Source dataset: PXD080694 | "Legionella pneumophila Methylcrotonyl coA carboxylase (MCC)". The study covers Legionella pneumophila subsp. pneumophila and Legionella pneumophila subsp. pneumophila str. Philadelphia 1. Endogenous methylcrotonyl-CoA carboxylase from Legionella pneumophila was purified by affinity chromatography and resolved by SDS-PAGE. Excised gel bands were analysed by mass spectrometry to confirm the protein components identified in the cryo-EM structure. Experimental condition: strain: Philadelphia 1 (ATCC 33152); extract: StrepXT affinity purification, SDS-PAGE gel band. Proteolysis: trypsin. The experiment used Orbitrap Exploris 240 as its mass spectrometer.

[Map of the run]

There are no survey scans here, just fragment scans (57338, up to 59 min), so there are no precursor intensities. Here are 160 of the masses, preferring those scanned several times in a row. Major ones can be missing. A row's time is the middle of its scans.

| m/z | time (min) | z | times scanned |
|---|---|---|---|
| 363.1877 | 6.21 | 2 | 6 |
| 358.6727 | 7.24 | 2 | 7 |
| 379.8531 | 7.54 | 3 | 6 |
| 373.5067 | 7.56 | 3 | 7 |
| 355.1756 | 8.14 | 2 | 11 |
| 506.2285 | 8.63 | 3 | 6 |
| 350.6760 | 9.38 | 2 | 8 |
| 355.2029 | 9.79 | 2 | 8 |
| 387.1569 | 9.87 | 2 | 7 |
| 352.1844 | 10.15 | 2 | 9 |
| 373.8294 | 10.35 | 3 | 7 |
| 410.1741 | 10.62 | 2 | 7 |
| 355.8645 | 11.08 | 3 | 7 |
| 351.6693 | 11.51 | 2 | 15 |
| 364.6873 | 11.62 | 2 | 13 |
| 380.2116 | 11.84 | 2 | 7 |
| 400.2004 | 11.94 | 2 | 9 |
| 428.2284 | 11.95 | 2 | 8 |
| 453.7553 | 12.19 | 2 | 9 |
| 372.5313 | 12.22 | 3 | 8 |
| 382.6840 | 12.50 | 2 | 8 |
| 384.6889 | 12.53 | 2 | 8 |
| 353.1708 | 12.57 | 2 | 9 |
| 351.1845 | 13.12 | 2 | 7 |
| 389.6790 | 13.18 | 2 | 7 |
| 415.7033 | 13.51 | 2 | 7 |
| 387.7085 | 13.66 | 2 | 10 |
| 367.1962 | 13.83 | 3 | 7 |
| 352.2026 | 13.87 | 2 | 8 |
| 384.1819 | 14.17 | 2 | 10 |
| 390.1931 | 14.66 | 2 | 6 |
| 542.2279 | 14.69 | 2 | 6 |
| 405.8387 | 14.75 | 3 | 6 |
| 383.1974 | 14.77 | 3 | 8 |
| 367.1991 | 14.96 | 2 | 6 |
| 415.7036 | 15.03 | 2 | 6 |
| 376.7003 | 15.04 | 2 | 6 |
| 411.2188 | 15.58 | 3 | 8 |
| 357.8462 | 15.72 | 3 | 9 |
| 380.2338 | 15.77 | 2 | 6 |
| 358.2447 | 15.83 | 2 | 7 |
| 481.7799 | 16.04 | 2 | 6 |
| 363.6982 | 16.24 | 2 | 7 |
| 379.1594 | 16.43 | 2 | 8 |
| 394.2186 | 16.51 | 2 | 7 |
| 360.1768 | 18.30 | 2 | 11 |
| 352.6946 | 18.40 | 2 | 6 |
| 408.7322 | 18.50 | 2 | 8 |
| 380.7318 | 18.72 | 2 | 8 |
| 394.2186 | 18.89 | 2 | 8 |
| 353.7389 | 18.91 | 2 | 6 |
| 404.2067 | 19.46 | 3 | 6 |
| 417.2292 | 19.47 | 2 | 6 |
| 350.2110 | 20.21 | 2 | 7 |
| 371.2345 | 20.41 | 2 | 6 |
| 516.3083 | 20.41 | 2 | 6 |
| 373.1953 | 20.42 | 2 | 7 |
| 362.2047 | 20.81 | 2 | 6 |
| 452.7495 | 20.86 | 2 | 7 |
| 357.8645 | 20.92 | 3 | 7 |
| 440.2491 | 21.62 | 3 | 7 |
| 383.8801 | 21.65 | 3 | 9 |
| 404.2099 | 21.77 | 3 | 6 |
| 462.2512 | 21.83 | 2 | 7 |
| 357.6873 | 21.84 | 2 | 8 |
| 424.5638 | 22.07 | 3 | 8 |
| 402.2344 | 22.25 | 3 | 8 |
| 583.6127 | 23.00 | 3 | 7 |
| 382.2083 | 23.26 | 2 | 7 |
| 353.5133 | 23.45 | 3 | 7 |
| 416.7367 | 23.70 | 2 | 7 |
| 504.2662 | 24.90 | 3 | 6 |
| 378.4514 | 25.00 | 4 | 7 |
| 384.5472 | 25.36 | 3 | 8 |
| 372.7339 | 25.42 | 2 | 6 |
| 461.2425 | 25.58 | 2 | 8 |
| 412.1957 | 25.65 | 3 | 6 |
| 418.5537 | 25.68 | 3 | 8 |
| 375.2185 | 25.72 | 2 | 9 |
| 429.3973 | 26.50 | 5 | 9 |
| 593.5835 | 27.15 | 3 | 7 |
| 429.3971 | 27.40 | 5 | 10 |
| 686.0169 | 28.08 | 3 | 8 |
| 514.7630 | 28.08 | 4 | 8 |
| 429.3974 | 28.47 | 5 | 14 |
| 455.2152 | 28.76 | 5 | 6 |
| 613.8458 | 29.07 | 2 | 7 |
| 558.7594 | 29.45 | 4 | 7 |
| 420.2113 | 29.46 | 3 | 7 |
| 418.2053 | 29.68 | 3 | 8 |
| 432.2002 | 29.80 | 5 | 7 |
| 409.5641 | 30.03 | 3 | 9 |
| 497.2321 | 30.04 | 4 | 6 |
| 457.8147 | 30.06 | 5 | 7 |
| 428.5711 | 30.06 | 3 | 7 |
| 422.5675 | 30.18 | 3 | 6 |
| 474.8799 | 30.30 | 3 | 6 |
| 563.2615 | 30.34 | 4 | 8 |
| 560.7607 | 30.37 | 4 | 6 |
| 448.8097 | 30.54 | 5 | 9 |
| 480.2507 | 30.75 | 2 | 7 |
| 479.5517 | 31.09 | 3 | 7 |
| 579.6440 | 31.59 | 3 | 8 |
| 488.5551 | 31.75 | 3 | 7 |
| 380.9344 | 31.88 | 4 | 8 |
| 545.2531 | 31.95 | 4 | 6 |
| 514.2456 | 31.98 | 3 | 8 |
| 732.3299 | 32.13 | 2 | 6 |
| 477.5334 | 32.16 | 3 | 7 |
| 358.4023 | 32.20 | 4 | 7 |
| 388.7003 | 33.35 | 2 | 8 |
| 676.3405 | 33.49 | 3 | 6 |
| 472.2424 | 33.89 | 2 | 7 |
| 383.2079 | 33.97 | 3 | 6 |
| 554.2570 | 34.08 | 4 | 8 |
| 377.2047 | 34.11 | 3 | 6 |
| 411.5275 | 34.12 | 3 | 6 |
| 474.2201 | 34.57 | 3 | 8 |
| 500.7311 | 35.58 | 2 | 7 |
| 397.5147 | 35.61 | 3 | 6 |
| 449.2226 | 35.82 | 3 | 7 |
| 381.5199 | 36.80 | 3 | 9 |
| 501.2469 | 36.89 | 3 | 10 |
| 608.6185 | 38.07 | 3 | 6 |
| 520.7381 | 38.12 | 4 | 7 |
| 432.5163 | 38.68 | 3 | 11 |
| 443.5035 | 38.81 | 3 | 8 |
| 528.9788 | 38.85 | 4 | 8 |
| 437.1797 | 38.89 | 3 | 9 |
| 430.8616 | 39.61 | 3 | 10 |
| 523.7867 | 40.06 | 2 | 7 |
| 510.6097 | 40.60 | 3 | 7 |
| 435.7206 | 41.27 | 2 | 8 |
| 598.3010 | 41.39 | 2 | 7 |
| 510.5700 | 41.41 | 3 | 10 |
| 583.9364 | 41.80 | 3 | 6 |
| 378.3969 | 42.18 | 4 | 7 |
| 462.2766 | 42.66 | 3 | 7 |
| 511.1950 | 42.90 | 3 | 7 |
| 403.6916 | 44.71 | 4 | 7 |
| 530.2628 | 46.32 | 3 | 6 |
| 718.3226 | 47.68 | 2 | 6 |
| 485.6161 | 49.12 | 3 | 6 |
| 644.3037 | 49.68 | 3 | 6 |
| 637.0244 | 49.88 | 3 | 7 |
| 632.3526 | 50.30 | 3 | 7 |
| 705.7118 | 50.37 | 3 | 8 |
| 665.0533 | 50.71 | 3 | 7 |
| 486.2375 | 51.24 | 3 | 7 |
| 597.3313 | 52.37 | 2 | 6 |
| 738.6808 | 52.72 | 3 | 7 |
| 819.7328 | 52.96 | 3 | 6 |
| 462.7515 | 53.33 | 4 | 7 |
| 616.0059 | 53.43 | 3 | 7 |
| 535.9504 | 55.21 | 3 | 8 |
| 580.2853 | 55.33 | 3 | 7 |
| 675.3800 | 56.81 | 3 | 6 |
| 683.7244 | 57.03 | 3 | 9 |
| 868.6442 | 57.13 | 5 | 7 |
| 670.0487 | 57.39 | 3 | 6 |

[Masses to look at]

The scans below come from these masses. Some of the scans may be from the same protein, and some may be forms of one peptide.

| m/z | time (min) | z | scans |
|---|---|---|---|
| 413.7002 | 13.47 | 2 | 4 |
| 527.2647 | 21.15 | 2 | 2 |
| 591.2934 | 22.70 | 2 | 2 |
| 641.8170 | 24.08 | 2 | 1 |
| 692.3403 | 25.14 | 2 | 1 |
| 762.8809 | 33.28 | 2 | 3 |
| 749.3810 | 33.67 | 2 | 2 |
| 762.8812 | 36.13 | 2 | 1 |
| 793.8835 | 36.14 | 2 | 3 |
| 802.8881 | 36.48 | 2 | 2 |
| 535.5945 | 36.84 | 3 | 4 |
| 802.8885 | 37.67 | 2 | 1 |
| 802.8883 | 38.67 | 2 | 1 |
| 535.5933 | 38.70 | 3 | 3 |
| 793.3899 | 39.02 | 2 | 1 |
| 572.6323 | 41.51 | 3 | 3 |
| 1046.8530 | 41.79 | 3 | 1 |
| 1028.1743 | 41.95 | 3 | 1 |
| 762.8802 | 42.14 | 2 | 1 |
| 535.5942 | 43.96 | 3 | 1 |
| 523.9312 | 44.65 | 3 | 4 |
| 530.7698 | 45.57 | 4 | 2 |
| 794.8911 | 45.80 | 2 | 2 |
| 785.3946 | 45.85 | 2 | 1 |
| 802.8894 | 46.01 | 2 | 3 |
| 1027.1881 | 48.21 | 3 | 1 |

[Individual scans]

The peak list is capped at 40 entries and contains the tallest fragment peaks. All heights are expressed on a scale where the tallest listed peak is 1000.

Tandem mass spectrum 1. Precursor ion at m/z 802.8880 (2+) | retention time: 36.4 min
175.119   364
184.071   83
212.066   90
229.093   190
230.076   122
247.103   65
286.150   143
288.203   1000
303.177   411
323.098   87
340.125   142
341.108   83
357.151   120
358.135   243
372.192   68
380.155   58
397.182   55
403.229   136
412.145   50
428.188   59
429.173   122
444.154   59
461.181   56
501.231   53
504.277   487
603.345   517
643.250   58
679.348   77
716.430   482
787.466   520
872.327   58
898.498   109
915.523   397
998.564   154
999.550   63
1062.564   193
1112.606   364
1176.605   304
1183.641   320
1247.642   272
Top hit: NN[Deamidated]QANM[Oxidation]QALVTDLR (55%); alternatively N[Deamidated]NQANM[Oxidation]QALVTDLR (25%); alternatively NNQ[Deamidated]ANM[Oxidation]QALVTDLR (15%)
The doubt is over which residue is modified.
From: Propionyl CoA carboxylase beta subunit (lpg1827, Q5ZUH1)
Labelled peaks (top candidate):
  175.12 y1
  212.07 b2-H2O
  230.08 b2
  288.20 y2
  340.13 b3-H2O
  341.11 b3-NH3
  358.14 b3
  403.23 y3
  412.15 b4-NH3
  429.17 b4
  461.18 QANM[Oxidation] internal
  504.28 y4
  603.35 y5
  679.35 y12-H2O++
  716.43 y6
  787.47 y7
  872.33 b8-NH3
  898.50 y8-NH3
  915.52 y8
  998.56 y9-CH4SO
  1062.56 y9
  1112.61 y10-CH4SO
  1176.61 y10
  1183.64 y11-CH4SO
  1247.64 y11

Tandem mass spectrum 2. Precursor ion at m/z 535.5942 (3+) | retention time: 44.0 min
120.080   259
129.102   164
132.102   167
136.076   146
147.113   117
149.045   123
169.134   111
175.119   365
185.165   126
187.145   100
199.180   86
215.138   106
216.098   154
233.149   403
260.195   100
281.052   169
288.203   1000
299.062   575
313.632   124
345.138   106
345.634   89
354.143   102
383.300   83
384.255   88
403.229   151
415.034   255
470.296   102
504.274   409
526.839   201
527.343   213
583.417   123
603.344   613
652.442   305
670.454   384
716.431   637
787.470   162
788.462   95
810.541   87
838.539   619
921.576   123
Top hit: NN[Deamidated]QANM[Oxidation]QALVTDLR (45%); alternatively N[Deamidated]NQANM[Oxidation]QALVTDLR (30%); alternatively NNQAN[Deamidated]M[Oxidation]QALVTDLR (15%); alternatively NNQANM[Oxidation]Q[Deamidated]ALVTDLR (5%)
The doubt is over which residue is modified.
From: Propionyl CoA carboxylase beta subunit (lpg1827, Q5ZUH1)
Labelled peaks (top candidate):
  175.12 y1
  288.20 y2
  403.23 y3
  504.27 y4
  603.34 y5
  716.43 y6
  787.47 y7

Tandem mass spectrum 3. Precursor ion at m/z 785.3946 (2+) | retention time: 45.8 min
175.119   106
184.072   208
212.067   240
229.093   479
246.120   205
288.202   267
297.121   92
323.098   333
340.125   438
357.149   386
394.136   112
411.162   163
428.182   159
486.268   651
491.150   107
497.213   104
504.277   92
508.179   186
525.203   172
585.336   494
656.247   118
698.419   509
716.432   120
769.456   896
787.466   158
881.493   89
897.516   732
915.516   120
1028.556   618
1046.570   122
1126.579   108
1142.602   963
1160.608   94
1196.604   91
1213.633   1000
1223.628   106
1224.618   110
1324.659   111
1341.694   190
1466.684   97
Top hit: unidentified

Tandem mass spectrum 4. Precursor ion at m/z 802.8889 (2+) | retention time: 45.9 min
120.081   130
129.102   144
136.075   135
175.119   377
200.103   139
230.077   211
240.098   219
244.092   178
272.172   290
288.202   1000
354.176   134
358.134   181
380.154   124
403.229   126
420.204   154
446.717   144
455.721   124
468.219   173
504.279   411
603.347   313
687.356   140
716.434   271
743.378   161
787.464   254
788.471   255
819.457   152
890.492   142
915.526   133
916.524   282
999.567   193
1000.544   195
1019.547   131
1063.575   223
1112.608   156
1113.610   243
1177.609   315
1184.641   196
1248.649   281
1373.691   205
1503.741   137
Top hit: N[Deamidated]NQANM[Oxidation]QALVTDLR (65%); alternatively NN[Deamidated]QANM[Oxidation]QALVTDLR (35%)
The doubt is over which residue is modified.
From: Propionyl CoA carboxylase beta subunit (lpg1827, Q5ZUH1)
Labelled peaks (top candidate):
  175.12 y1
  230.08 b2
  288.20 y2
  358.13 b3
  403.23 y3
  504.28 y4
  603.35 y5
  716.43 y6
  787.46 y7
  788.47 y7 13C
  915.53 y8
  1112.61 y10-CH4SO

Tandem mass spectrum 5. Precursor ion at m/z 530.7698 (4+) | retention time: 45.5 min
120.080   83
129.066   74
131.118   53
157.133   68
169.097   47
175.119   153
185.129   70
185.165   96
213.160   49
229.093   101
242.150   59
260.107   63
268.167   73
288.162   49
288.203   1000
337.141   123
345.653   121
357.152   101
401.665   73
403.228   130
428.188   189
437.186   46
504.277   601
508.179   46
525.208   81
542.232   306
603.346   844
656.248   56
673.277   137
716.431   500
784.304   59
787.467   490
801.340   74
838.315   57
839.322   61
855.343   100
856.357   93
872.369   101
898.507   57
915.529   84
Top hit: QEFKNNQANMQALVTDLR (90%)
From: Propionyl CoA carboxylase beta subunit (lpg1827, Q5ZUH1)
Labelled peaks:
  120.08 immonium F
  157.13 AL-CO internal
  175.12 y1
  185.13 AL internal
  185.17 LV-CO internal
  213.16 LV internal
  229.09 NN internal
  260.11 MQ internal
  288.20 y2
  357.15 NNQ internal
  403.23 y3
  428.19 NNQA internal
  504.28 y4
  603.35 y5
  716.43 y6
  787.47 y7
  898.51 y8-NH3
  915.53 y8

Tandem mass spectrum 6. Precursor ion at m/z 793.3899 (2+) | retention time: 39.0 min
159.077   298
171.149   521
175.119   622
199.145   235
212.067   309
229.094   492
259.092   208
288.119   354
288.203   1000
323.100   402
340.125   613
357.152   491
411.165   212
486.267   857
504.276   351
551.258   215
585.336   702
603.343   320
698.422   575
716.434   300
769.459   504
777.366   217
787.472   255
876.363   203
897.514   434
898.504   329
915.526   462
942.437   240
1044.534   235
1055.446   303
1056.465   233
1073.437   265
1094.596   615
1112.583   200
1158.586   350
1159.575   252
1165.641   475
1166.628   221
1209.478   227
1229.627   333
Top hit: no reliable match

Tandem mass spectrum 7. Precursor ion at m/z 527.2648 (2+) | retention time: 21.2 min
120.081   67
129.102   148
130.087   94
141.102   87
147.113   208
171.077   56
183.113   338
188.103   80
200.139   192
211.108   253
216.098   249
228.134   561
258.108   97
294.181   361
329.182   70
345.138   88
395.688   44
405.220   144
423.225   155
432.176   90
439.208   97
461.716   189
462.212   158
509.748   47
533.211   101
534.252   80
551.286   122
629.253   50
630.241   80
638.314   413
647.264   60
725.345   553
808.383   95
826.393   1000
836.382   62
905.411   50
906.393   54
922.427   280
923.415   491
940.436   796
Top hit: INTSSQEFK (99%)
From: Propionyl CoA carboxylase beta subunit (lpg1827, Q5ZUH1)
Labelled peaks:
  120.08 immonium F
  129.10 y1-H2O
  130.09 y1-NH3
  147.11 y1
  188.10 NT-CO internal
  200.14 a2
  211.11 b2-NH3
  216.10 NT internal
  228.13 b2
  258.11 QE internal
  294.18 y2
  329.18 b3
  345.14 SQE internal
  423.23 y3
  461.72 y8-H2O++
  462.21 y8-NH3++
  534.25 y4-NH3
  551.29 y4
  638.31 y5
  725.35 y6
  808.38 y7-H2O
  826.39 y7
  922.43 y8-H2O
  923.42 y8-NH3
  940.44 y8

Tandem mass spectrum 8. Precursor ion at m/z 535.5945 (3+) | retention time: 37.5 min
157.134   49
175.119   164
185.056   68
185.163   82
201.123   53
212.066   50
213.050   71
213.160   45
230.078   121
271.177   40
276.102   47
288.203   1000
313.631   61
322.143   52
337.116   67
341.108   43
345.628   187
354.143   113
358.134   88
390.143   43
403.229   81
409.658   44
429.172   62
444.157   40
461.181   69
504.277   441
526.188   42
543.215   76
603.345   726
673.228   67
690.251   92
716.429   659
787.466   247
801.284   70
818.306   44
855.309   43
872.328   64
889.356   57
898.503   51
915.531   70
Against scan 5, this peptide measures about 515.29 Da lighter. The peaks in common include that scan's y1, y2, y3, y4, y5, y6, y7 and y8.
Top hit: NN[Deamidated]QANM[Oxidation]QALVTDLR (60%); alternatively N[Deamidated]NQANM[Oxidation]QALVTDLR (35%)
The doubt is over which residue is modified.
From: Propionyl CoA carboxylase beta subunit (lpg1827, Q5ZUH1)
Labelled peaks (top candidate):
  175.12 y1
  185.16 LV-CO internal
  201.12 VT internal
  212.07 b2-H2O
  213.05 b2-NH3
  213.16 LV internal
  230.08 b2
  271.18 y2-NH3
  276.10 M[Oxidation]Q internal
  288.20 y2
  341.11 b3-NH3
  358.13 b3
  390.14 NM[Oxidation]Q internal
  403.23 y3
  429.17 b4
  461.18 QANM[Oxidation] internal
  504.28 y4
  526.19 b5-NH3
  543.22 b5
  603.35 y5
  673.23 b6-NH3
  690.25 b6
  716.43 y6
  787.47 y7
  801.28 b7-NH3
  818.31 b7
  898.50 y8-NH3
  915.53 y8

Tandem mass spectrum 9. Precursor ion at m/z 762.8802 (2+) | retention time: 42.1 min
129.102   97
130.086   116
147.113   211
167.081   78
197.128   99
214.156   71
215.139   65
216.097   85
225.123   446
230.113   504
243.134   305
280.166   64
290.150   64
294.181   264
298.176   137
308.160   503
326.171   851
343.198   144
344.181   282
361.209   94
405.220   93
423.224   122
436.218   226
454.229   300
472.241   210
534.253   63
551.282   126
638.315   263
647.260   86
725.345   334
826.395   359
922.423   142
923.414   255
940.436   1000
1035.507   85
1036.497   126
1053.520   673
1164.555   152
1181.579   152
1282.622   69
Relative to scan 7, the neutral mass is about 471.23 Da heavier. The peaks in common include that scan's y1, y2, y3, y4, y5, y6, y7 and y8.
Top hit: [Formyl]-LTTQINTSSQEFK (85%); alternatively LT[Formyl]TQINTSSQEFK (5%)
The doubt is over which residue is modified.
From: Propionyl CoA carboxylase beta subunit (lpg1827, Q5ZUH1)
Labelled peaks (top candidate):
  129.10 y1-H2O
  130.09 y1-NH3
  147.11 y1
  215.14 a2
  216.10 NT internal
  225.12 b2-H2O
  230.11 TQ internal
  243.13 b2
  294.18 y2
  326.17 b3-H2O
  343.20 TQI internal
  344.18 b3
  423.22 y3
  454.23 b4-H2O
  472.24 b4
  534.25 y4-NH3
  551.28 y4
  638.32 y5
  725.35 y6
  826.40 y7
  922.42 y8-H2O
  923.41 y8-NH3
  940.44 y8
  1035.51 y9-H2O
  1036.50 y9-NH3
  1053.52 y9
  1164.56 y10-NH3
  1181.58 y10
  1282.62 y11

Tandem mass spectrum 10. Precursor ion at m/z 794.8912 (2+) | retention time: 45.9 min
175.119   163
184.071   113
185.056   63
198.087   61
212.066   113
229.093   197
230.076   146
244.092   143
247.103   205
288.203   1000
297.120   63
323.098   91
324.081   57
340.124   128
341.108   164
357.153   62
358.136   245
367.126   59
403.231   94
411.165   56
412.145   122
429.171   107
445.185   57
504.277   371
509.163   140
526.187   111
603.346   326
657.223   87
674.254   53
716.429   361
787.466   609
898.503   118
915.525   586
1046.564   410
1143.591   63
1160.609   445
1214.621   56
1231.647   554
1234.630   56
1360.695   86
Against scan 5, this peptide measures about 531.28 Da lighter. Shared peaks include that scan's y1, y2, y3, y4, y5, y6, y7 and y8.
Top hit: NNQ[Deamidated]ANMQALVTDLR (50%); alternatively NN[Deamidated]QANMQALVTDLR (35%); alternatively N[Deamidated]NQANMQALVTDLR (10%)
The doubt is over which residue is modified.
From: Propionyl CoA carboxylase beta subunit (lpg1827, Q5ZUH1)
Labelled peaks (top candidate):
  175.12 y1
  212.07 b2-NH3
  229.09 b2
  244.09 NQ[Deamidated] internal
  288.20 y2
  340.12 b3-H2O
  341.11 b3-NH3
  358.14 b3
  403.23 y3
  411.17 b4-H2O
  412.15 b4-NH3
  429.17 b4
  445.19 ANMQ internal
  504.28 y4
  526.19 b5-NH3
  603.35 y5
  657.22 b6-NH3
  674.25 b6
  716.43 y6
  787.47 y7
  898.50 y8-NH3
  915.53 y8
  1046.56 y9
  1143.59 y10-NH3
  1160.61 y10
  1214.62 y11-NH3
  1231.65 y11
  1360.70 y12

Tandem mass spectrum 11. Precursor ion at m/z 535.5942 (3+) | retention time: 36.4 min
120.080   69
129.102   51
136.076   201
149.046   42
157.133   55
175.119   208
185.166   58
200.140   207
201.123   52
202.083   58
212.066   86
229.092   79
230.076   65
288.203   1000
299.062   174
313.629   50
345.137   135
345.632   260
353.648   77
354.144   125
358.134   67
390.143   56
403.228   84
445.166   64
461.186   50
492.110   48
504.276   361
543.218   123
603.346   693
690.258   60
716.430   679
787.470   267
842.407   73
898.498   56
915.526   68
Top hit: N[Deamidated]NQANM[Oxidation]QALVTDLR (35%); alternatively NNQ[Deamidated]ANM[Oxidation]QALVTDLR (30%); alternatively NN[Deamidated]QANM[Oxidation]QALVTDLR (25%); alternatively NNQAN[Deamidated]M[Oxidation]QALVTDLR (10%)
The doubt is over which residue is modified.
From: Propionyl CoA carboxylase beta subunit (lpg1827, Q5ZUH1)
Labelled peaks (top candidate):
  175.12 y1
  201.12 VT internal
  202.08 a2
  212.07 b2-H2O
  230.08 b2
  288.20 y2
  358.13 b3
  390.14 NM[Oxidation]Q internal
  403.23 y3
  504.28 y4
  543.22 b5
  603.35 y5
  690.26 b6
  716.43 y6
  787.47 y7
  898.50 y8-NH3
  915.53 y8

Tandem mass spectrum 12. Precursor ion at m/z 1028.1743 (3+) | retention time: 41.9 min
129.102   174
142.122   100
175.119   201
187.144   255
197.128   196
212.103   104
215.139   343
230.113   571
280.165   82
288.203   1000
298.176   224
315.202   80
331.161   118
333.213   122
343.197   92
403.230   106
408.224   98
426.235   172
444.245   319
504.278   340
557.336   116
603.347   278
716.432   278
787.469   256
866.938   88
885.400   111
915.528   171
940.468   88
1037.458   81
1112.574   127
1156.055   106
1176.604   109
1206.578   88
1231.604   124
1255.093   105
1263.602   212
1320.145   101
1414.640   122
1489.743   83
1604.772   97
Compared with scan 5, the neutral mass is about 962.45 Da heavier. Recurring here: that scan's y1, y2, y3, y4, y5, y6, y7 and y8.
Top hit: LTTQINTSSQEFKN[Deamidated]NQANM[Oxidation]QALVTDLR (90%); alternatively LTTQINTSSQEFKNN[Deamidated]QANM[Oxidation]QALVTDLR (10%)
The doubt is over which residue is modified.
From: Propionyl CoA carboxylase beta subunit (lpg1827, Q5ZUH1)
Labelled peaks (top candidate):
  175.12 y1
  187.14 a2
  197.13 b2-H2O
  212.10 TQ-H2O internal
  215.14 b2
  230.11 TQ internal
  288.20 y2
  298.18 b3-H2O
  331.16 TTQ internal
  343.20 TQI internal
  403.23 y3
  426.24 b4-H2O
  444.25 b4
  504.28 y4
  603.35 y5
  716.43 y6
  787.47 y7
  866.94 y15++
  915.53 y8
  940.47 y16++
  1156.06 y20++
  1176.60 y10
  1206.58 y21++
  1231.60 y22-CH4SO++
  1255.09 y22-NH3++
  1263.60 y22++
  1320.15 y23++
  1489.74 y13
  1604.77 y14

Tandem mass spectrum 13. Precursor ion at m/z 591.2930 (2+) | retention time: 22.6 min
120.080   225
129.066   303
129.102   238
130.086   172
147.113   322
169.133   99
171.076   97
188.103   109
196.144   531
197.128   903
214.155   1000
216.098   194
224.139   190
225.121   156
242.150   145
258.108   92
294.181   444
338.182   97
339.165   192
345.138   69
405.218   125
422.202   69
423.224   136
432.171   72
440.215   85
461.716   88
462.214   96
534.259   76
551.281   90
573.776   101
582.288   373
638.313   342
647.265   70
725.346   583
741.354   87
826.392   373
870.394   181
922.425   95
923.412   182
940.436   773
Against scan 7, this peptide measures about 128.06 Da heavier. The peaks in common include scan 7's y1, y2, y3, y4, y5, y6, y7 and y8.
Top hit: QINTSSQEFK (99%)
From: Propionyl CoA carboxylase beta subunit (lpg1827, Q5ZUH1)
Labelled peaks:
  120.08 immonium F
  129.10 y1-H2O
  130.09 y1-NH3
  147.11 y1
  188.10 NT-CO internal
  214.16 a2
  216.10 NT internal
  224.14 b2-H2O
  225.12 b2-NH3
  242.15 b2
  258.11 QE internal
  294.18 y2
  338.18 b3-H2O
  339.17 b3-NH3
  345.14 SQE internal
  423.22 y3
  432.17 SSQE internal
  440.22 b4-NH3
  461.72 y8-H2O++
  462.21 y8-H2O++ 13C
  534.26 y4-NH3
  551.28 y4
  582.29 precursor-H2O++
  638.31 y5
  725.35 y6
  741.35 b7-H2O
  826.39 y7
  870.39 b8-H2O
  922.43 y8-H2O
  923.41 y8-NH3
  940.44 y8

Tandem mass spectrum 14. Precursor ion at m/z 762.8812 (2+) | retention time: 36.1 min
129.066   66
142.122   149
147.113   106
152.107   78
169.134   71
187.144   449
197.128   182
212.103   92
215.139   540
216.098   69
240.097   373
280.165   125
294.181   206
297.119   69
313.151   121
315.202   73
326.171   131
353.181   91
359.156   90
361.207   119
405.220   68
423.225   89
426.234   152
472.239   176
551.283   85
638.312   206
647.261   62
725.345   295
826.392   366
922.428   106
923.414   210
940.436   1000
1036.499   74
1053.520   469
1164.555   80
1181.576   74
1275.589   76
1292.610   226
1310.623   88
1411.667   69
The same precursor as scan 9, but 6 min earlier. A modification may sit on another residue here, which would move the fragments between the two sites. Recurring here: that scan's y3, y4, y5, y6, y7, y8, y9 and y10.
Top hit: LTT[Formyl]QINTSSQEFK (90%)
From: Propionyl CoA carboxylase beta subunit (lpg1827, Q5ZUH1)
Labelled peaks:
  147.11 y1
  187.14 a2
  197.13 b2-H2O
  215.14 b2
  216.10 NT internal
  294.18 y2
  326.17 b3-H2O
  359.16 TT[Formyl]Q internal
  423.23 y3
  472.24 b4
  551.28 y4
  638.31 y5
  725.35 y6
  826.39 y7
  922.43 y8-H2O
  923.41 y8-NH3
  940.44 y8
  1036.50 y9-NH3
  1053.52 y9
  1164.56 y10-NH3
  1181.58 y10
  1292.61 y11-H2O
  1310.62 y11
  1411.67 y12

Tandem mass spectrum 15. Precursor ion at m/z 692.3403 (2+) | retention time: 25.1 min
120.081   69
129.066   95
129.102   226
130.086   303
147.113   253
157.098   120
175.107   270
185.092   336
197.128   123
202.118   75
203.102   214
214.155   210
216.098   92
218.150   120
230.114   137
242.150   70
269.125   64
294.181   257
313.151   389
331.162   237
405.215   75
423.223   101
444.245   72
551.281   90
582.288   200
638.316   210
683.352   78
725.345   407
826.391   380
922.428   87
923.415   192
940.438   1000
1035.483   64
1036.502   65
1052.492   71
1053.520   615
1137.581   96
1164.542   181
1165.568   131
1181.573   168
Relative to scan 13, this peptide measures about 202.09 Da heavier. The peaks in common include that scan's y1, y2, y3, y4, y5, y6, y7 and y8. Shifted by that mass: that scan's b2 to 444.25 (b4 here).
Top hit: TTQINTSSQEFK (99%)
From: Propionyl CoA carboxylase beta subunit (lpg1827, Q5ZUH1)
Labelled peaks:
  120.08 immonium F
  129.10 y1-H2O
  130.09 y1-NH3
  147.11 y1
  175.11 a2
  185.09 b2-H2O
  202.12 TQ-CO internal
  203.10 b2
  214.16 QI-CO internal
  216.10 NT internal
  230.11 TQ internal
  242.15 QI internal
  294.18 y2
  313.15 b3-H2O
  331.16 b3
  405.22 y3-H2O
  423.22 y3
  444.25 b4
  551.28 y4
  582.29 y10-H2O++
  638.32 y5
  725.35 y6
  826.39 y7
  922.43 y8-H2O
  923.42 y8-NH3
  940.44 y8
  1036.50 y9-NH3
  1053.52 y9
  1164.54 y10-NH3
  1181.57 y10

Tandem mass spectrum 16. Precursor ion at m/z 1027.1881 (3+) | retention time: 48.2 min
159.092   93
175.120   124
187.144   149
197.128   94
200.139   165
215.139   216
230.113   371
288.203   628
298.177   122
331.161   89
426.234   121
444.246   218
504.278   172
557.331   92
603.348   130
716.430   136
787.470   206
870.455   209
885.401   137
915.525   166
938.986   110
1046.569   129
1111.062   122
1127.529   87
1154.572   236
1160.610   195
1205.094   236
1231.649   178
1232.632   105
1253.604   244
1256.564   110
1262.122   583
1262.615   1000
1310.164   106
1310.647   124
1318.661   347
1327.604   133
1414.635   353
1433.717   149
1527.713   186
Relative to scan 5, the neutral mass is about 959.49 Da heavier. Shared peaks include that scan's y1, y2, y4, y5, y6, y7 and y8.
Top hit: LTTQINTSSQEFK[Methyl]NNQANMQALVTDLR (75%); alternatively LTTQINTSSQE[Methyl]FKNNQANMQALVTDLR (5%); alternatively something unlisted (20%)
The doubt is over which residue is modified.
From: Propionyl CoA carboxylase beta subunit (lpg1827, Q5ZUH1)
Labelled peaks (top candidate):
  175.12 y1
  187.14 a2
  197.13 b2-H2O
  215.14 b2
  230.11 TQ internal
  288.20 y2
  298.18 b3-H2O
  331.16 TTQ internal
  426.23 b4-H2O
  444.25 b4
  504.28 y4
  557.33 b5
  603.35 y5
  716.43 y6
  787.47 y7
  915.53 y8
  938.99 y16++
  1046.57 y9
  1111.06 y19++
  1154.57 y20++
  1160.61 y10
  1205.09 y21++
  1231.65 y11
  1253.60 y22-NH3++
  1262.12 y22++
  1262.62 y22++ 13C
  1318.66 y23++

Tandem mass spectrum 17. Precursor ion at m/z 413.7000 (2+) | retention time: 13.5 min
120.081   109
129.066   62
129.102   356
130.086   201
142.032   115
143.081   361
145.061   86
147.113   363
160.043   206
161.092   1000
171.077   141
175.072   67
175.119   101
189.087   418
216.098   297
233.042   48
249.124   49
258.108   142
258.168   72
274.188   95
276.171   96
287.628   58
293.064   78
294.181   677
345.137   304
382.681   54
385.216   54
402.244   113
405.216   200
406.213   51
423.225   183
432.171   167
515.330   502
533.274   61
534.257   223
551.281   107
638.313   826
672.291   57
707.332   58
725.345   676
Relative to scan 7, this peptide measures about 227.13 Da lighter. The peaks in common include that scan's y1, y2, y3, y4, y5 and y6.
Top hit: TSSQEFK (99%)
From: Propionyl CoA carboxylase beta subunit (lpg1827, Q5ZUH1)
Labelled peaks:
  120.08 immonium F
  129.10 y1-H2O
  130.09 y1-NH3
  147.11 y1
  161.09 a2
  171.08 b2-H2O
  175.07 SS internal
  189.09 b2
  216.10 SQ internal
  258.11 b3-H2O
  276.17 y2-H2O
  294.18 y2
  405.22 y3-H2O
  423.23 y3
  432.17 SSQE internal
  533.27 y4-H2O
  534.26 y4-NH3
  551.28 y4
  638.31 y5
  707.33 y6-H2O
  725.35 y6

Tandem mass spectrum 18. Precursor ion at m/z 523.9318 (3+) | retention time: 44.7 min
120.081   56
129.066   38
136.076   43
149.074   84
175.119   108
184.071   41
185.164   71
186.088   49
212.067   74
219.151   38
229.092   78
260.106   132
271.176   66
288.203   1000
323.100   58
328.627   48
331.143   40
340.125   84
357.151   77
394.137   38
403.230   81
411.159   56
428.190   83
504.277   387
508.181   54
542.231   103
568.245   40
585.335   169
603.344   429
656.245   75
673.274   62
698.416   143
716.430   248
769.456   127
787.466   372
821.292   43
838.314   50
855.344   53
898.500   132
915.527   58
Top hit: no reliable match

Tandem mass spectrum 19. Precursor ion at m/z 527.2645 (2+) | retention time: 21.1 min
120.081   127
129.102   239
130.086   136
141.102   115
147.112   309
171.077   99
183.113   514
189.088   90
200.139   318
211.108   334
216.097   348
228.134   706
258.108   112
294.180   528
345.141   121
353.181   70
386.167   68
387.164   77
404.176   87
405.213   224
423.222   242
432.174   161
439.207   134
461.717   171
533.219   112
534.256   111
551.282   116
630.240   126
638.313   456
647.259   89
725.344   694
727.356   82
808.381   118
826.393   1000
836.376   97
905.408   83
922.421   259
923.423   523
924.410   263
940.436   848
The same precursor as scan 7 and at about the same time. The peaks in common include that scan's y1, y2, y3, y4, y5, y6, y7 and y8.
Top hit: INTSSQEFK (99%)
From: Propionyl CoA carboxylase beta subunit (lpg1827, Q5ZUH1)
Labelled peaks:
  120.08 immonium F
  129.10 y1-H2O
  130.09 y1-NH3
  147.11 y1
  171.08 TS-H2O internal
  189.09 TS internal
  200.14 a2
  211.11 b2-NH3
  216.10 NT internal
  228.13 b2
  258.11 QE internal
  294.18 y2
  345.14 SQE internal
  404.18 TSSQ internal
  405.21 y3-H2O
  423.22 y3
  432.17 SSQE internal
  461.72 y8-H2O++
  534.26 y4-NH3
  551.28 y4
  638.31 y5
  725.34 y6
  808.38 y7-H2O
  826.39 y7
  922.42 y8-H2O
  940.44 y8

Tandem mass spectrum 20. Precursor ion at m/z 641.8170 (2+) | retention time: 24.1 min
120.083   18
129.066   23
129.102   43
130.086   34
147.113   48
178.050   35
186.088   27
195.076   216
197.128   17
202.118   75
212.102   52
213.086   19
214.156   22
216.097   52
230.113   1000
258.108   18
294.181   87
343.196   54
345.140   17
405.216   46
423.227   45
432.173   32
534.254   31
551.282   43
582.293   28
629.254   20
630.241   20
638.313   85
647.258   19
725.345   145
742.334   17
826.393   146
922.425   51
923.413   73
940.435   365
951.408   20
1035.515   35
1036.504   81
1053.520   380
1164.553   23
Relative to scan 15, the neutral mass is about 101.05 Da lighter. Shared peaks include scan 15's y2, y3, y4, y5, y6, y7, y8 and y9. Moved by the same mass: scan 15's b3 to 230.11 (b2 here), b4 to 343.20 (b3 here).
Top hit: TQINTSSQEFK (99%)
From: Propionyl CoA carboxylase beta subunit (lpg1827, Q5ZUH1)
Labelled peaks:
  129.10 y1-H2O
  130.09 y1-NH3
  147.11 y1
  202.12 a2
  212.10 b2-H2O
  213.09 b2-NH3
  216.10 NT internal
  230.11 b2
  258.11 QE internal
  294.18 y2
  343.20 b3
  345.14 SQE internal
  405.22 y3-H2O
  423.23 y3
  432.17 SSQE internal
  534.25 y4-NH3
  551.28 y4
  582.29 y10-H2O++
  638.31 y5
  725.35 y6
  826.39 y7
  922.43 y8-H2O
  923.41 y8-NH3
  940.44 y8
  1035.52 y9-H2O
  1053.52 y9
  1164.55 y10-NH3

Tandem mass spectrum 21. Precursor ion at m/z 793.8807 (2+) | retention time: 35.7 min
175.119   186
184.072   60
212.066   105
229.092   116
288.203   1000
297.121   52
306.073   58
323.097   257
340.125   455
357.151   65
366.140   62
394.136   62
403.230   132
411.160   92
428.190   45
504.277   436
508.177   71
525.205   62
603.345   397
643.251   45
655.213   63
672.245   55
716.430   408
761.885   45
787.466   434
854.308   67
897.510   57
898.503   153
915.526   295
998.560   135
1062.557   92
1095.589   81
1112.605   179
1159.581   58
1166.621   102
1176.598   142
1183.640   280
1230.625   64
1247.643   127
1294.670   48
Against scan 5, the neutral mass is about 533.30 Da lighter. Shared peaks include scan 5's y1, y2, y3, y4, y5, y6, y7 and y8.
Top hit: NNQ[Ammonia-loss]ANM[Oxidation]QALVTDLR (55%); alternatively N[Ammonia-loss]NQANM[Oxidation]QALVTDLR (10%); alternatively NN[Ammonia-loss]QANM[Oxidation]QALVTDLR (10%); alternatively something unlisted (25%)
The doubt is over which residue is modified.
From: Propionyl CoA carboxylase beta subunit (lpg1827, Q5ZUH1), if the peptide is right
Labelled peaks (top candidate):
  175.12 y1
  212.07 b2-NH3
  229.09 b2
  288.20 y2
  297.12 NQ[Ammonia-loss]A internal
  323.10 b3-NH3
  340.13 b3
  394.14 b4-NH3
  403.23 y3
  411.16 b4
  504.28 y4
  508.18 b5-NH3
  525.21 b5
  603.35 y5
  655.21 b6-NH3
  672.25 b6
  716.43 y6
  761.89 precursor-CH4SO++
  787.47 y7
  854.31 b8-NH3
  897.51 y8-H2O
  898.50 y8-NH3
  915.53 y8
  998.56 y9-CH4SO
  1062.56 y9
  1112.61 y10-CH4SO
  1159.58 y10-NH3
  1176.60 y10
  1183.64 y11-CH4SO
  1247.64 y11
  1294.67 y12-CH4SO

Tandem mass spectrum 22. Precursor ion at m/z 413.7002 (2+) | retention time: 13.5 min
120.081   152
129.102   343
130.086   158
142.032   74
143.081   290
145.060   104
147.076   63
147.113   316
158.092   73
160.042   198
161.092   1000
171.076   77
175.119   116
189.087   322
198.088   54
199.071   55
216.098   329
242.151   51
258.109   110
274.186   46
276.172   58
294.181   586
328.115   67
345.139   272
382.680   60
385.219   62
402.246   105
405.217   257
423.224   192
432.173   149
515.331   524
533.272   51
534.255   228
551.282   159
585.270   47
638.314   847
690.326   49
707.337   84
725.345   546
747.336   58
The same precursor as scan 17 and at about the same time. Shared peaks include that scan's b2, y1, y2, y3, y4, y5 and y6.
Top hit: TSSQEFK (99%)
From: Propionyl CoA carboxylase beta subunit (lpg1827, Q5ZUH1)
Labelled peaks:
  120.08 immonium F
  129.10 y1-H2O
  130.09 y1-NH3
  147.11 y1
  161.09 a2
  171.08 b2-H2O
  189.09 b2
  198.09 SQ-H2O internal
  216.10 SQ internal
  258.11 b3-H2O
  276.17 y2-H2O
  294.18 y2
  345.14 SQE internal
  405.22 y3-H2O
  423.22 y3
  432.17 SSQE internal
  533.27 y4-H2O
  534.26 y4-NH3
  551.28 y4
  638.31 y5
  707.34 y6-H2O
  725.35 y6

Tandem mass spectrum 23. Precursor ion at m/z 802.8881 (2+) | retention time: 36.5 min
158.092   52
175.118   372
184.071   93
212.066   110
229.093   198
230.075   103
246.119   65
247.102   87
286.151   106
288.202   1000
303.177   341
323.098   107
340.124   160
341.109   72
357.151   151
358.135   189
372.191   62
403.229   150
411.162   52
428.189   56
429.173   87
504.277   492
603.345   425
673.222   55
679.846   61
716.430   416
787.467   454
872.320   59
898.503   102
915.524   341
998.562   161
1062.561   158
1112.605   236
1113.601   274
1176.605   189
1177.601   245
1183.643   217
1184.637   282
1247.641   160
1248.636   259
Top hit: NNQ[Deamidated]ANM[Oxidation]QALVTDLR (45%); alternatively NN[Deamidated]QANM[Oxidation]QALVTDLR (25%); alternatively N[Deamidated]NQANM[Oxidation]QALVTDLR (20%)
The doubt is over which residue is modified.
From: Propionyl CoA carboxylase beta subunit (lpg1827, Q5ZUH1)
Labelled peaks (top candidate):
  158.09 y1-NH3
  175.12 y1
  212.07 b2-NH3
  229.09 b2
  288.20 y2
  340.12 b3-H2O
  341.11 b3-NH3
  358.14 b3
  403.23 y3
  411.16 b4-H2O
  429.17 b4
  504.28 y4
  603.35 y5
  673.22 b6-NH3
  679.85 y12-H2O++
  716.43 y6
  787.47 y7
  872.32 b8-NH3
  898.50 y8-NH3
  915.52 y8
  998.56 y9-CH4SO
  1062.56 y9
  1112.61 y10-CH4SO
  1113.60 y10-CH4SO 13C
  1176.61 y10
  1177.60 y10 13C
  1183.64 y11-CH4SO
  1184.64 y11-CH4SO 13C
  1247.64 y11

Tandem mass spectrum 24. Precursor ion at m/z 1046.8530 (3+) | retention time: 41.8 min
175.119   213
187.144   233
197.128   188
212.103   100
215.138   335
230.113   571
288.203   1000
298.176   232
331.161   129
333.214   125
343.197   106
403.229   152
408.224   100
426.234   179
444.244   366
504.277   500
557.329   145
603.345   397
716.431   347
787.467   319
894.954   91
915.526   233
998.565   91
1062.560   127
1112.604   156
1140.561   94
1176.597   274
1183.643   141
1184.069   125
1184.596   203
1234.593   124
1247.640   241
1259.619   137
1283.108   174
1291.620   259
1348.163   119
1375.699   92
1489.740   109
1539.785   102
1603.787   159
Relative to scan 12, the neutral mass is about 56.04 Da heavier. Shared peaks include scan 12's y3, y4, y5, y6, y7, y8, y10 and y13. Moved by the same mass, divided by the ion's charge: scan 12's y15++ to 894.95, y20++ to 1184.07, y21++ to 1234.59, y22++ to 1291.62, y23++ to 1348.16.
Top hit: LTTQINTSSQEFK[Carbamidomethyl]NNQANM[Oxidation]QALVTDLR (85%); alternatively something unlisted (15%)
From: Propionyl CoA carboxylase beta subunit (lpg1827, Q5ZUH1)
Labelled peaks:
  175.12 y1
  187.14 a2
  197.13 b2-H2O
  212.10 TQ-H2O internal
  215.14 b2
  230.11 TQ internal
  288.20 y2
  298.18 b3-H2O
  331.16 TTQ internal
  343.20 TQI internal
  403.23 y3
  426.23 b4-H2O
  444.24 b4
  504.28 y4
  557.33 b5
  603.35 y5
  716.43 y6
  787.47 y7
  894.95 y15++
  915.53 y8
  998.57 y9-CH4SO
  1062.56 y9
  1112.60 y10-CH4SO
  1140.56 y19++
  1176.60 y10
  1183.64 y11-CH4SO
  1184.07 y20++
  1234.59 y21++
  1247.64 y11
  1259.62 y22-CH4SO++
  1283.11 y22-NH3++
  1291.62 y22++
  1348.16 y23++
  1375.70 y12
  1489.74 y13
  1539.79 y14-CH4SO
  1603.79 y14

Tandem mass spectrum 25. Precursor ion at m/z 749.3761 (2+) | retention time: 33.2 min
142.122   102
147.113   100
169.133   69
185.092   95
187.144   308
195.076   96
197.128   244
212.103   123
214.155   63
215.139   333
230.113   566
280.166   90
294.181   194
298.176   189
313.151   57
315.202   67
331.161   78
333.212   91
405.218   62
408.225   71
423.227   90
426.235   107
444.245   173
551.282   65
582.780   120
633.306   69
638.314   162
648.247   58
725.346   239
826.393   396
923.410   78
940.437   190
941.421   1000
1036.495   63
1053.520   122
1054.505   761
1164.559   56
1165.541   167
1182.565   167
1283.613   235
Against scan 9, this peptide measures about 27.01 Da lighter. Recurring here: scan 9's y1, y2, y3, y4, y5, y6 and y7.
Top hit: LTTQIN[Deamidated]TSSQEFK (98%)
From: Propionyl CoA carboxylase beta subunit (lpg1827, Q5ZUH1)
Labelled peaks:
  147.11 y1
  187.14 a2
  197.13 b2-H2O
  212.10 TQ-H2O internal
  215.14 b2
  230.11 TQ internal
  294.18 y2
  298.18 b3-H2O
  313.15 TTQ-H2O internal
  331.16 TTQ internal
  405.22 y3-H2O
  423.23 y3
  426.24 b4-H2O
  444.25 b4
  551.28 y4
  582.78 y10-H2O++
  633.31 y11-H2O++
  638.31 y5
  725.35 y6
  826.39 y7
  923.41 y8-H2O
  941.42 y8
  1036.50 y9-H2O
  1054.51 y9
  1164.56 y10-H2O
  1165.54 y10-NH3
  1182.57 y10
  1283.61 y11

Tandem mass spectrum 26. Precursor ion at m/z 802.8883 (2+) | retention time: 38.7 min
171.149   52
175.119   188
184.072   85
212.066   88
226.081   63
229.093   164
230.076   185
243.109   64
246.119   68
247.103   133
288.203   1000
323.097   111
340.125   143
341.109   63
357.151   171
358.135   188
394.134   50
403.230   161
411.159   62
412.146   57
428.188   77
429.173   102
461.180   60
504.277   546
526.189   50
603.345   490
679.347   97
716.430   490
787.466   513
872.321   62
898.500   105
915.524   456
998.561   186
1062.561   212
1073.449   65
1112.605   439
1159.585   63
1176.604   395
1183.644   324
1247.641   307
Compared with scan 12, the neutral mass is about 1477.74 Da lighter. Shared peaks include that scan's y2, y3, y4, y5, y6, y7, y8 and y10.
Top hit: NN[Deamidated]QANM[Oxidation]QALVTDLR (60%); alternatively N[Deamidated]NQANM[Oxidation]QALVTDLR (20%); alternatively NNQ[Deamidated]ANM[Oxidation]QALVTDLR (15%)
The doubt is over which residue is modified.
From: Propionyl CoA carboxylase beta subunit (lpg1827, Q5ZUH1)
Labelled peaks (top candidate):
  175.12 y1
  212.07 b2-H2O
  230.08 b2
  288.20 y2
  340.13 b3-H2O
  341.11 b3-NH3
  358.14 b3
  403.23 y3
  411.16 b4-H2O
  412.15 b4-NH3
  429.17 b4
  461.18 QANM[Oxidation] internal
  504.28 y4
  526.19 b5-NH3
  603.35 y5
  679.35 y12-H2O++
  716.43 y6
  787.47 y7
  872.32 b8-NH3
  898.50 y8-NH3
  915.52 y8
  998.56 y9-CH4SO
  1062.56 y9
  1112.61 y10-CH4SO
  1159.59 y10-NH3
  1176.60 y10
  1183.64 y11-CH4SO
  1247.64 y11

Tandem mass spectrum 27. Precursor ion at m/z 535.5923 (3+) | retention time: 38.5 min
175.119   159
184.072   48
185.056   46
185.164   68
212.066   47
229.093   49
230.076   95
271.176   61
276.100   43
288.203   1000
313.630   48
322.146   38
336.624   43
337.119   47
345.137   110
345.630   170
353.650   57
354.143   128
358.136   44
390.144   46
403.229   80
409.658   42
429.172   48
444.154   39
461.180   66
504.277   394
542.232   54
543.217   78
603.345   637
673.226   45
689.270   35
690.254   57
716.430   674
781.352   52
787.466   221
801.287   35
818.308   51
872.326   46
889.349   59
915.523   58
Top hit: NNQ[Deamidated]ANM[Oxidation]QALVTDLR (45%); alternatively NN[Deamidated]QANM[Oxidation]QALVTDLR (30%); alternatively N[Deamidated]NQANM[Oxidation]QALVTDLR (25%)
The doubt is over which residue is modified.
From: Propionyl CoA carboxylase beta subunit (lpg1827, Q5ZUH1)
Labelled peaks (top candidate):
  175.12 y1
  212.07 b2-NH3
  229.09 b2
  271.18 y2-NH3
  276.10 M[Oxidation]Q internal
  288.20 y2
  358.14 b3
  390.14 NM[Oxidation]Q internal
  403.23 y3
  429.17 b4
  461.18 ANM[Oxidation]Q internal
  504.28 y4
  543.22 b5
  603.35 y5
  673.23 b6-NH3
  690.25 b6
  716.43 y6
  787.47 y7
  801.29 b7-NH3
  818.31 b7
  872.33 b8-NH3
  889.35 b8
  915.52 y8

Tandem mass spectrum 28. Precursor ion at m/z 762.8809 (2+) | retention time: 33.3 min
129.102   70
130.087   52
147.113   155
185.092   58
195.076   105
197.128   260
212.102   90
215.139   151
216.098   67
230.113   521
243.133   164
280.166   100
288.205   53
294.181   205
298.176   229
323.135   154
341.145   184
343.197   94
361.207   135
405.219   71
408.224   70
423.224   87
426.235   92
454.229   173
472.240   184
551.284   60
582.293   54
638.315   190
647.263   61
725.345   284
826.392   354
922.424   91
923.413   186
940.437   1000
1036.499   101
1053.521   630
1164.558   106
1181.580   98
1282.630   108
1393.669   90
Top hit: [Formyl]-LTTQINTSSQEFK (35%); alternatively LT[Formyl]TQINTSSQEFK (30%); alternatively LTT[Formyl]QINTSSQEFK (20%)
The doubt is over which residue is modified.
From: Propionyl CoA carboxylase beta subunit (lpg1827, Q5ZUH1)
Labelled peaks (top candidate):
  129.10 y1-H2O
  130.09 y1-NH3
  147.11 y1
  212.10 TQ-H2O internal
  215.14 a2
  216.10 NT internal
  230.11 TQ internal
  243.13 b2
  294.18 y2
  343.20 TQI internal
  423.22 y3
  454.23 b4-H2O
  472.24 b4
  551.28 y4
  582.29 y10-H2O++
  638.32 y5
  725.35 y6
  826.39 y7
  922.42 y8-H2O
  923.41 y8-NH3
  940.44 y8
  1036.50 y9-NH3
  1053.52 y9
  1164.56 y10-NH3
  1181.58 y10
  1282.63 y11

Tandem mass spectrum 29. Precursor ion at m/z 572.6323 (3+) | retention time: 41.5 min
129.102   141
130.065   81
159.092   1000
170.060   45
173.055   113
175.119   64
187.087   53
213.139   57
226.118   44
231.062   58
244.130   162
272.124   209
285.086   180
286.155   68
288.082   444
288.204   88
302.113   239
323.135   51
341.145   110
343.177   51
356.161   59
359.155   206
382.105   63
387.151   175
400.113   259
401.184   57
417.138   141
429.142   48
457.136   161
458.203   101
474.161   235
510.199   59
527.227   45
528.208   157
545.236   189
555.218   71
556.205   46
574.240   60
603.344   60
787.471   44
Compared with scan 5, this peptide measures about 404.18 Da lighter. The peaks in common include scan 5's y1, y2, y5 and y7.
Top hit: KNNQANMQALVTDLR (80%); alternatively something unlisted (20%)
From: Propionyl CoA carboxylase beta subunit (lpg1827, Q5ZUH1), if the peptide is right
Labelled peaks:
  175.12 y1
  226.12 b2-NH3
  244.13 y4-NH3++
  288.20 y2
  401.18 b7++
  603.34 y5
  787.47 y7

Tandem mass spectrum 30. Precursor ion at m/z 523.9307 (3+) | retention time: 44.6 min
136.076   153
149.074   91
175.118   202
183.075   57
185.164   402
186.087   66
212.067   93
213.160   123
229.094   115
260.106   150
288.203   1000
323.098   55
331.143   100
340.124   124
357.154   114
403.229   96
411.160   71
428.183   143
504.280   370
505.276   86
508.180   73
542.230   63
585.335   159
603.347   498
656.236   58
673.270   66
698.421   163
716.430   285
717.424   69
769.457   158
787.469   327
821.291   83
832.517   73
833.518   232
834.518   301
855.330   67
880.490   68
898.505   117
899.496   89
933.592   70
Top hit: not identified

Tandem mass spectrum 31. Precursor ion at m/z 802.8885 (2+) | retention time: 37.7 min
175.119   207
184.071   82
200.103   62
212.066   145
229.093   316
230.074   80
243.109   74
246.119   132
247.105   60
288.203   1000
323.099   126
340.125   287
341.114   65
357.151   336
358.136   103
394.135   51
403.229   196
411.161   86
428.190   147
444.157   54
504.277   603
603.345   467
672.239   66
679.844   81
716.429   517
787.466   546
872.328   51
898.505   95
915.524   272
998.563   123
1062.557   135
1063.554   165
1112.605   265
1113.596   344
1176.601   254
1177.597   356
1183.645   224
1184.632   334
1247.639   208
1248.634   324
Compared with scan 12, this peptide measures about 1477.74 Da lighter. Recurring here: that scan's y1, y2, y3, y4, y5, y6, y7 and y8.
Top hit: NNQAN[Deamidated]M[Oxidation]QALVTDLR (85%); alternatively NNQ[Deamidated]ANM[Oxidation]QALVTDLR (5%)
The doubt is over which residue is modified.
From: Propionyl CoA carboxylase beta subunit (lpg1827, Q5ZUH1)
Labelled peaks (top candidate):
  175.12 y1
  200.10 QA internal
  212.07 b2-NH3
  229.09 b2
  243.11 NQ internal
  288.20 y2
  340.13 b3-NH3
  357.15 b3
  403.23 y3
  411.16 b4-NH3
  428.19 b4
  504.28 y4
  603.35 y5
  672.24 b6-H2O
  679.84 y12-H2O++
  716.43 y6
  787.47 y7
  898.51 y8-NH3
  915.52 y8
  998.56 y9-CH4SO
  1062.56 y9
  1063.55 y9 13C
  1113.60 y10-CH4SO
  1184.63 y11-CH4SO
  1248.63 y11

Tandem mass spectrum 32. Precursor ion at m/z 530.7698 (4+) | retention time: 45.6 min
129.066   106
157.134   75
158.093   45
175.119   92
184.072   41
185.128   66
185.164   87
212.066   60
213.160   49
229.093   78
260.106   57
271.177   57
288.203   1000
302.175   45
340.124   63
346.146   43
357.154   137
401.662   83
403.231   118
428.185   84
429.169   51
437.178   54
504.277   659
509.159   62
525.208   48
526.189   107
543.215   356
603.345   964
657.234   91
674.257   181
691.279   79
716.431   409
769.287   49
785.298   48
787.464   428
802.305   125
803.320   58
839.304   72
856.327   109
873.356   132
The same precursor as scan 5 and at about the same time. Shared peaks include scan 5's y1, y2, y3, y4, y5, y6 and y7.
Top hit: QEFKNNQANMQALVTDLR (90%)
From: Propionyl CoA carboxylase beta subunit (lpg1827, Q5ZUH1)
Labelled peaks:
  157.13 AL-CO internal
  158.09 y1-NH3
  175.12 y1
  185.13 AL internal
  185.16 LV-CO internal
  213.16 LV internal
  229.09 NN internal
  260.11 MQ internal
  271.18 y2-NH3
  288.20 y2
  302.18 y5++
  357.15 NNQ internal
  403.23 y3
  428.19 NNQA internal
  504.28 y4
  603.35 y5
  716.43 y6
  787.46 y7

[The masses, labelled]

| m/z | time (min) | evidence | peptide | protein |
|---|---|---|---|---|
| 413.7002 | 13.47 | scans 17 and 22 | TSSQEFK | Propionyl CoA carboxylase beta subunit (Q5ZUH1) |
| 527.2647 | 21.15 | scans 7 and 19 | INTSSQEFK | Propionyl CoA carboxylase beta subunit (Q5ZUH1) |
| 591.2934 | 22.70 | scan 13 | QINTSSQEFK | Propionyl CoA carboxylase beta subunit (Q5ZUH1) |
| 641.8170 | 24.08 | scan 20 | TQINTSSQEFK | Propionyl CoA carboxylase beta subunit (Q5ZUH1) |
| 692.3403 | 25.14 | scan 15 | TTQINTSSQEFK | Propionyl CoA carboxylase beta subunit (Q5ZUH1) |
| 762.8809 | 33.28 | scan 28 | [Formyl]-LTTQINTSSQEFK (site uncertain) | Propionyl CoA carboxylase beta subunit (Q5ZUH1) |
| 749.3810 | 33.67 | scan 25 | LTTQIN[Deamidated]TSSQEFK | Propionyl CoA carboxylase beta subunit (Q5ZUH1) |
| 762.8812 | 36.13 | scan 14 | LTT[Formyl]QINTSSQEFK | Propionyl CoA carboxylase beta subunit (Q5ZUH1) |
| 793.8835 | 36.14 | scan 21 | NNQ[Ammonia-loss]ANM[Oxidation]QALVTDLR (uncertain) | Propionyl CoA carboxylase beta subunit (Q5ZUH1), if the peptide is right |
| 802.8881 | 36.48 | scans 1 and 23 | NN[Deamidated]QANM[Oxidation]QALVTDLR (site uncertain) | Propionyl CoA carboxylase beta subunit (Q5ZUH1) |
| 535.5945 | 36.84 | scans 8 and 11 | NN[Deamidated]QANM[Oxidation]QALVTDLR (site uncertain) | Propionyl CoA carboxylase beta subunit (Q5ZUH1) |
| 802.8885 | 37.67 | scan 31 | NNQAN[Deamidated]M[Oxidation]QALVTDLR (site uncertain) | Propionyl CoA carboxylase beta subunit (Q5ZUH1) |
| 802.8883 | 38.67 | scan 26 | NN[Deamidated]QANM[Oxidation]QALVTDLR (site uncertain) | Propionyl CoA carboxylase beta subunit (Q5ZUH1) |
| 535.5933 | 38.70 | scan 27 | NNQ[Deamidated]ANM[Oxidation]QALVTDLR (site uncertain) | Propionyl CoA carboxylase beta subunit (Q5ZUH1) |
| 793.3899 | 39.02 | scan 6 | unknown | - |
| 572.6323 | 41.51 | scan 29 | KNNQANMQALVTDLR (uncertain) | Propionyl CoA carboxylase beta subunit (Q5ZUH1), if the peptide is right |
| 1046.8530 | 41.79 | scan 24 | LTTQINTSSQEFK[Carbamidomethyl]NNQANM[Oxidation]QALVTDLR | Propionyl CoA carboxylase beta subunit (Q5ZUH1) |
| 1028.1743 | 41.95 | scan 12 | LTTQINTSSQEFKN[Deamidated]NQANM[Oxidation]QALVTDLR (site uncertain) | Propionyl CoA carboxylase beta subunit (Q5ZUH1) |
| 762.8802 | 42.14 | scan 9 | [Formyl]-LTTQINTSSQEFK (site uncertain) | Propionyl CoA carboxylase beta subunit (Q5ZUH1) |
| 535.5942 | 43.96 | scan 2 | NN[Deamidated]QANM[Oxidation]QALVTDLR (site uncertain) | Propionyl CoA carboxylase beta subunit (Q5ZUH1) |
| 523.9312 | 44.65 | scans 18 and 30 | unknown | - |
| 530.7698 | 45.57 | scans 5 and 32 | QEFKNNQANMQALVTDLR | Propionyl CoA carboxylase beta subunit (Q5ZUH1) |
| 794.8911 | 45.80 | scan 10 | NNQ[Deamidated]ANMQALVTDLR (site uncertain) | Propionyl CoA carboxylase beta subunit (Q5ZUH1) |
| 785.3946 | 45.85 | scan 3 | unknown | - |
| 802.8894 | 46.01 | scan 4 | N[Deamidated]NQANM[Oxidation]QALVTDLR (site uncertain) | Propionyl CoA carboxylase beta subunit (Q5ZUH1) |
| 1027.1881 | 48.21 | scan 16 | LTTQINTSSQEFK[Methyl]NNQANMQALVTDLR (site uncertain) | Propionyl CoA carboxylase beta subunit (Q5ZUH1) |

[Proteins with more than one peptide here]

- Scans 1, 2, 4, 5, 7, 8, 9, 10, 11, 12, 13, 14, 15, 16, 17, 19, 20, 22, 23, 24, 25, 26, 27, 28, 31 and 32: 9 peptides of Propionyl CoA carboxylase beta subunit (lpg1827, Q5ZUH1). These scans cover residues 4-30 of its 535 residues. Scans 21 and 29 may belong here too.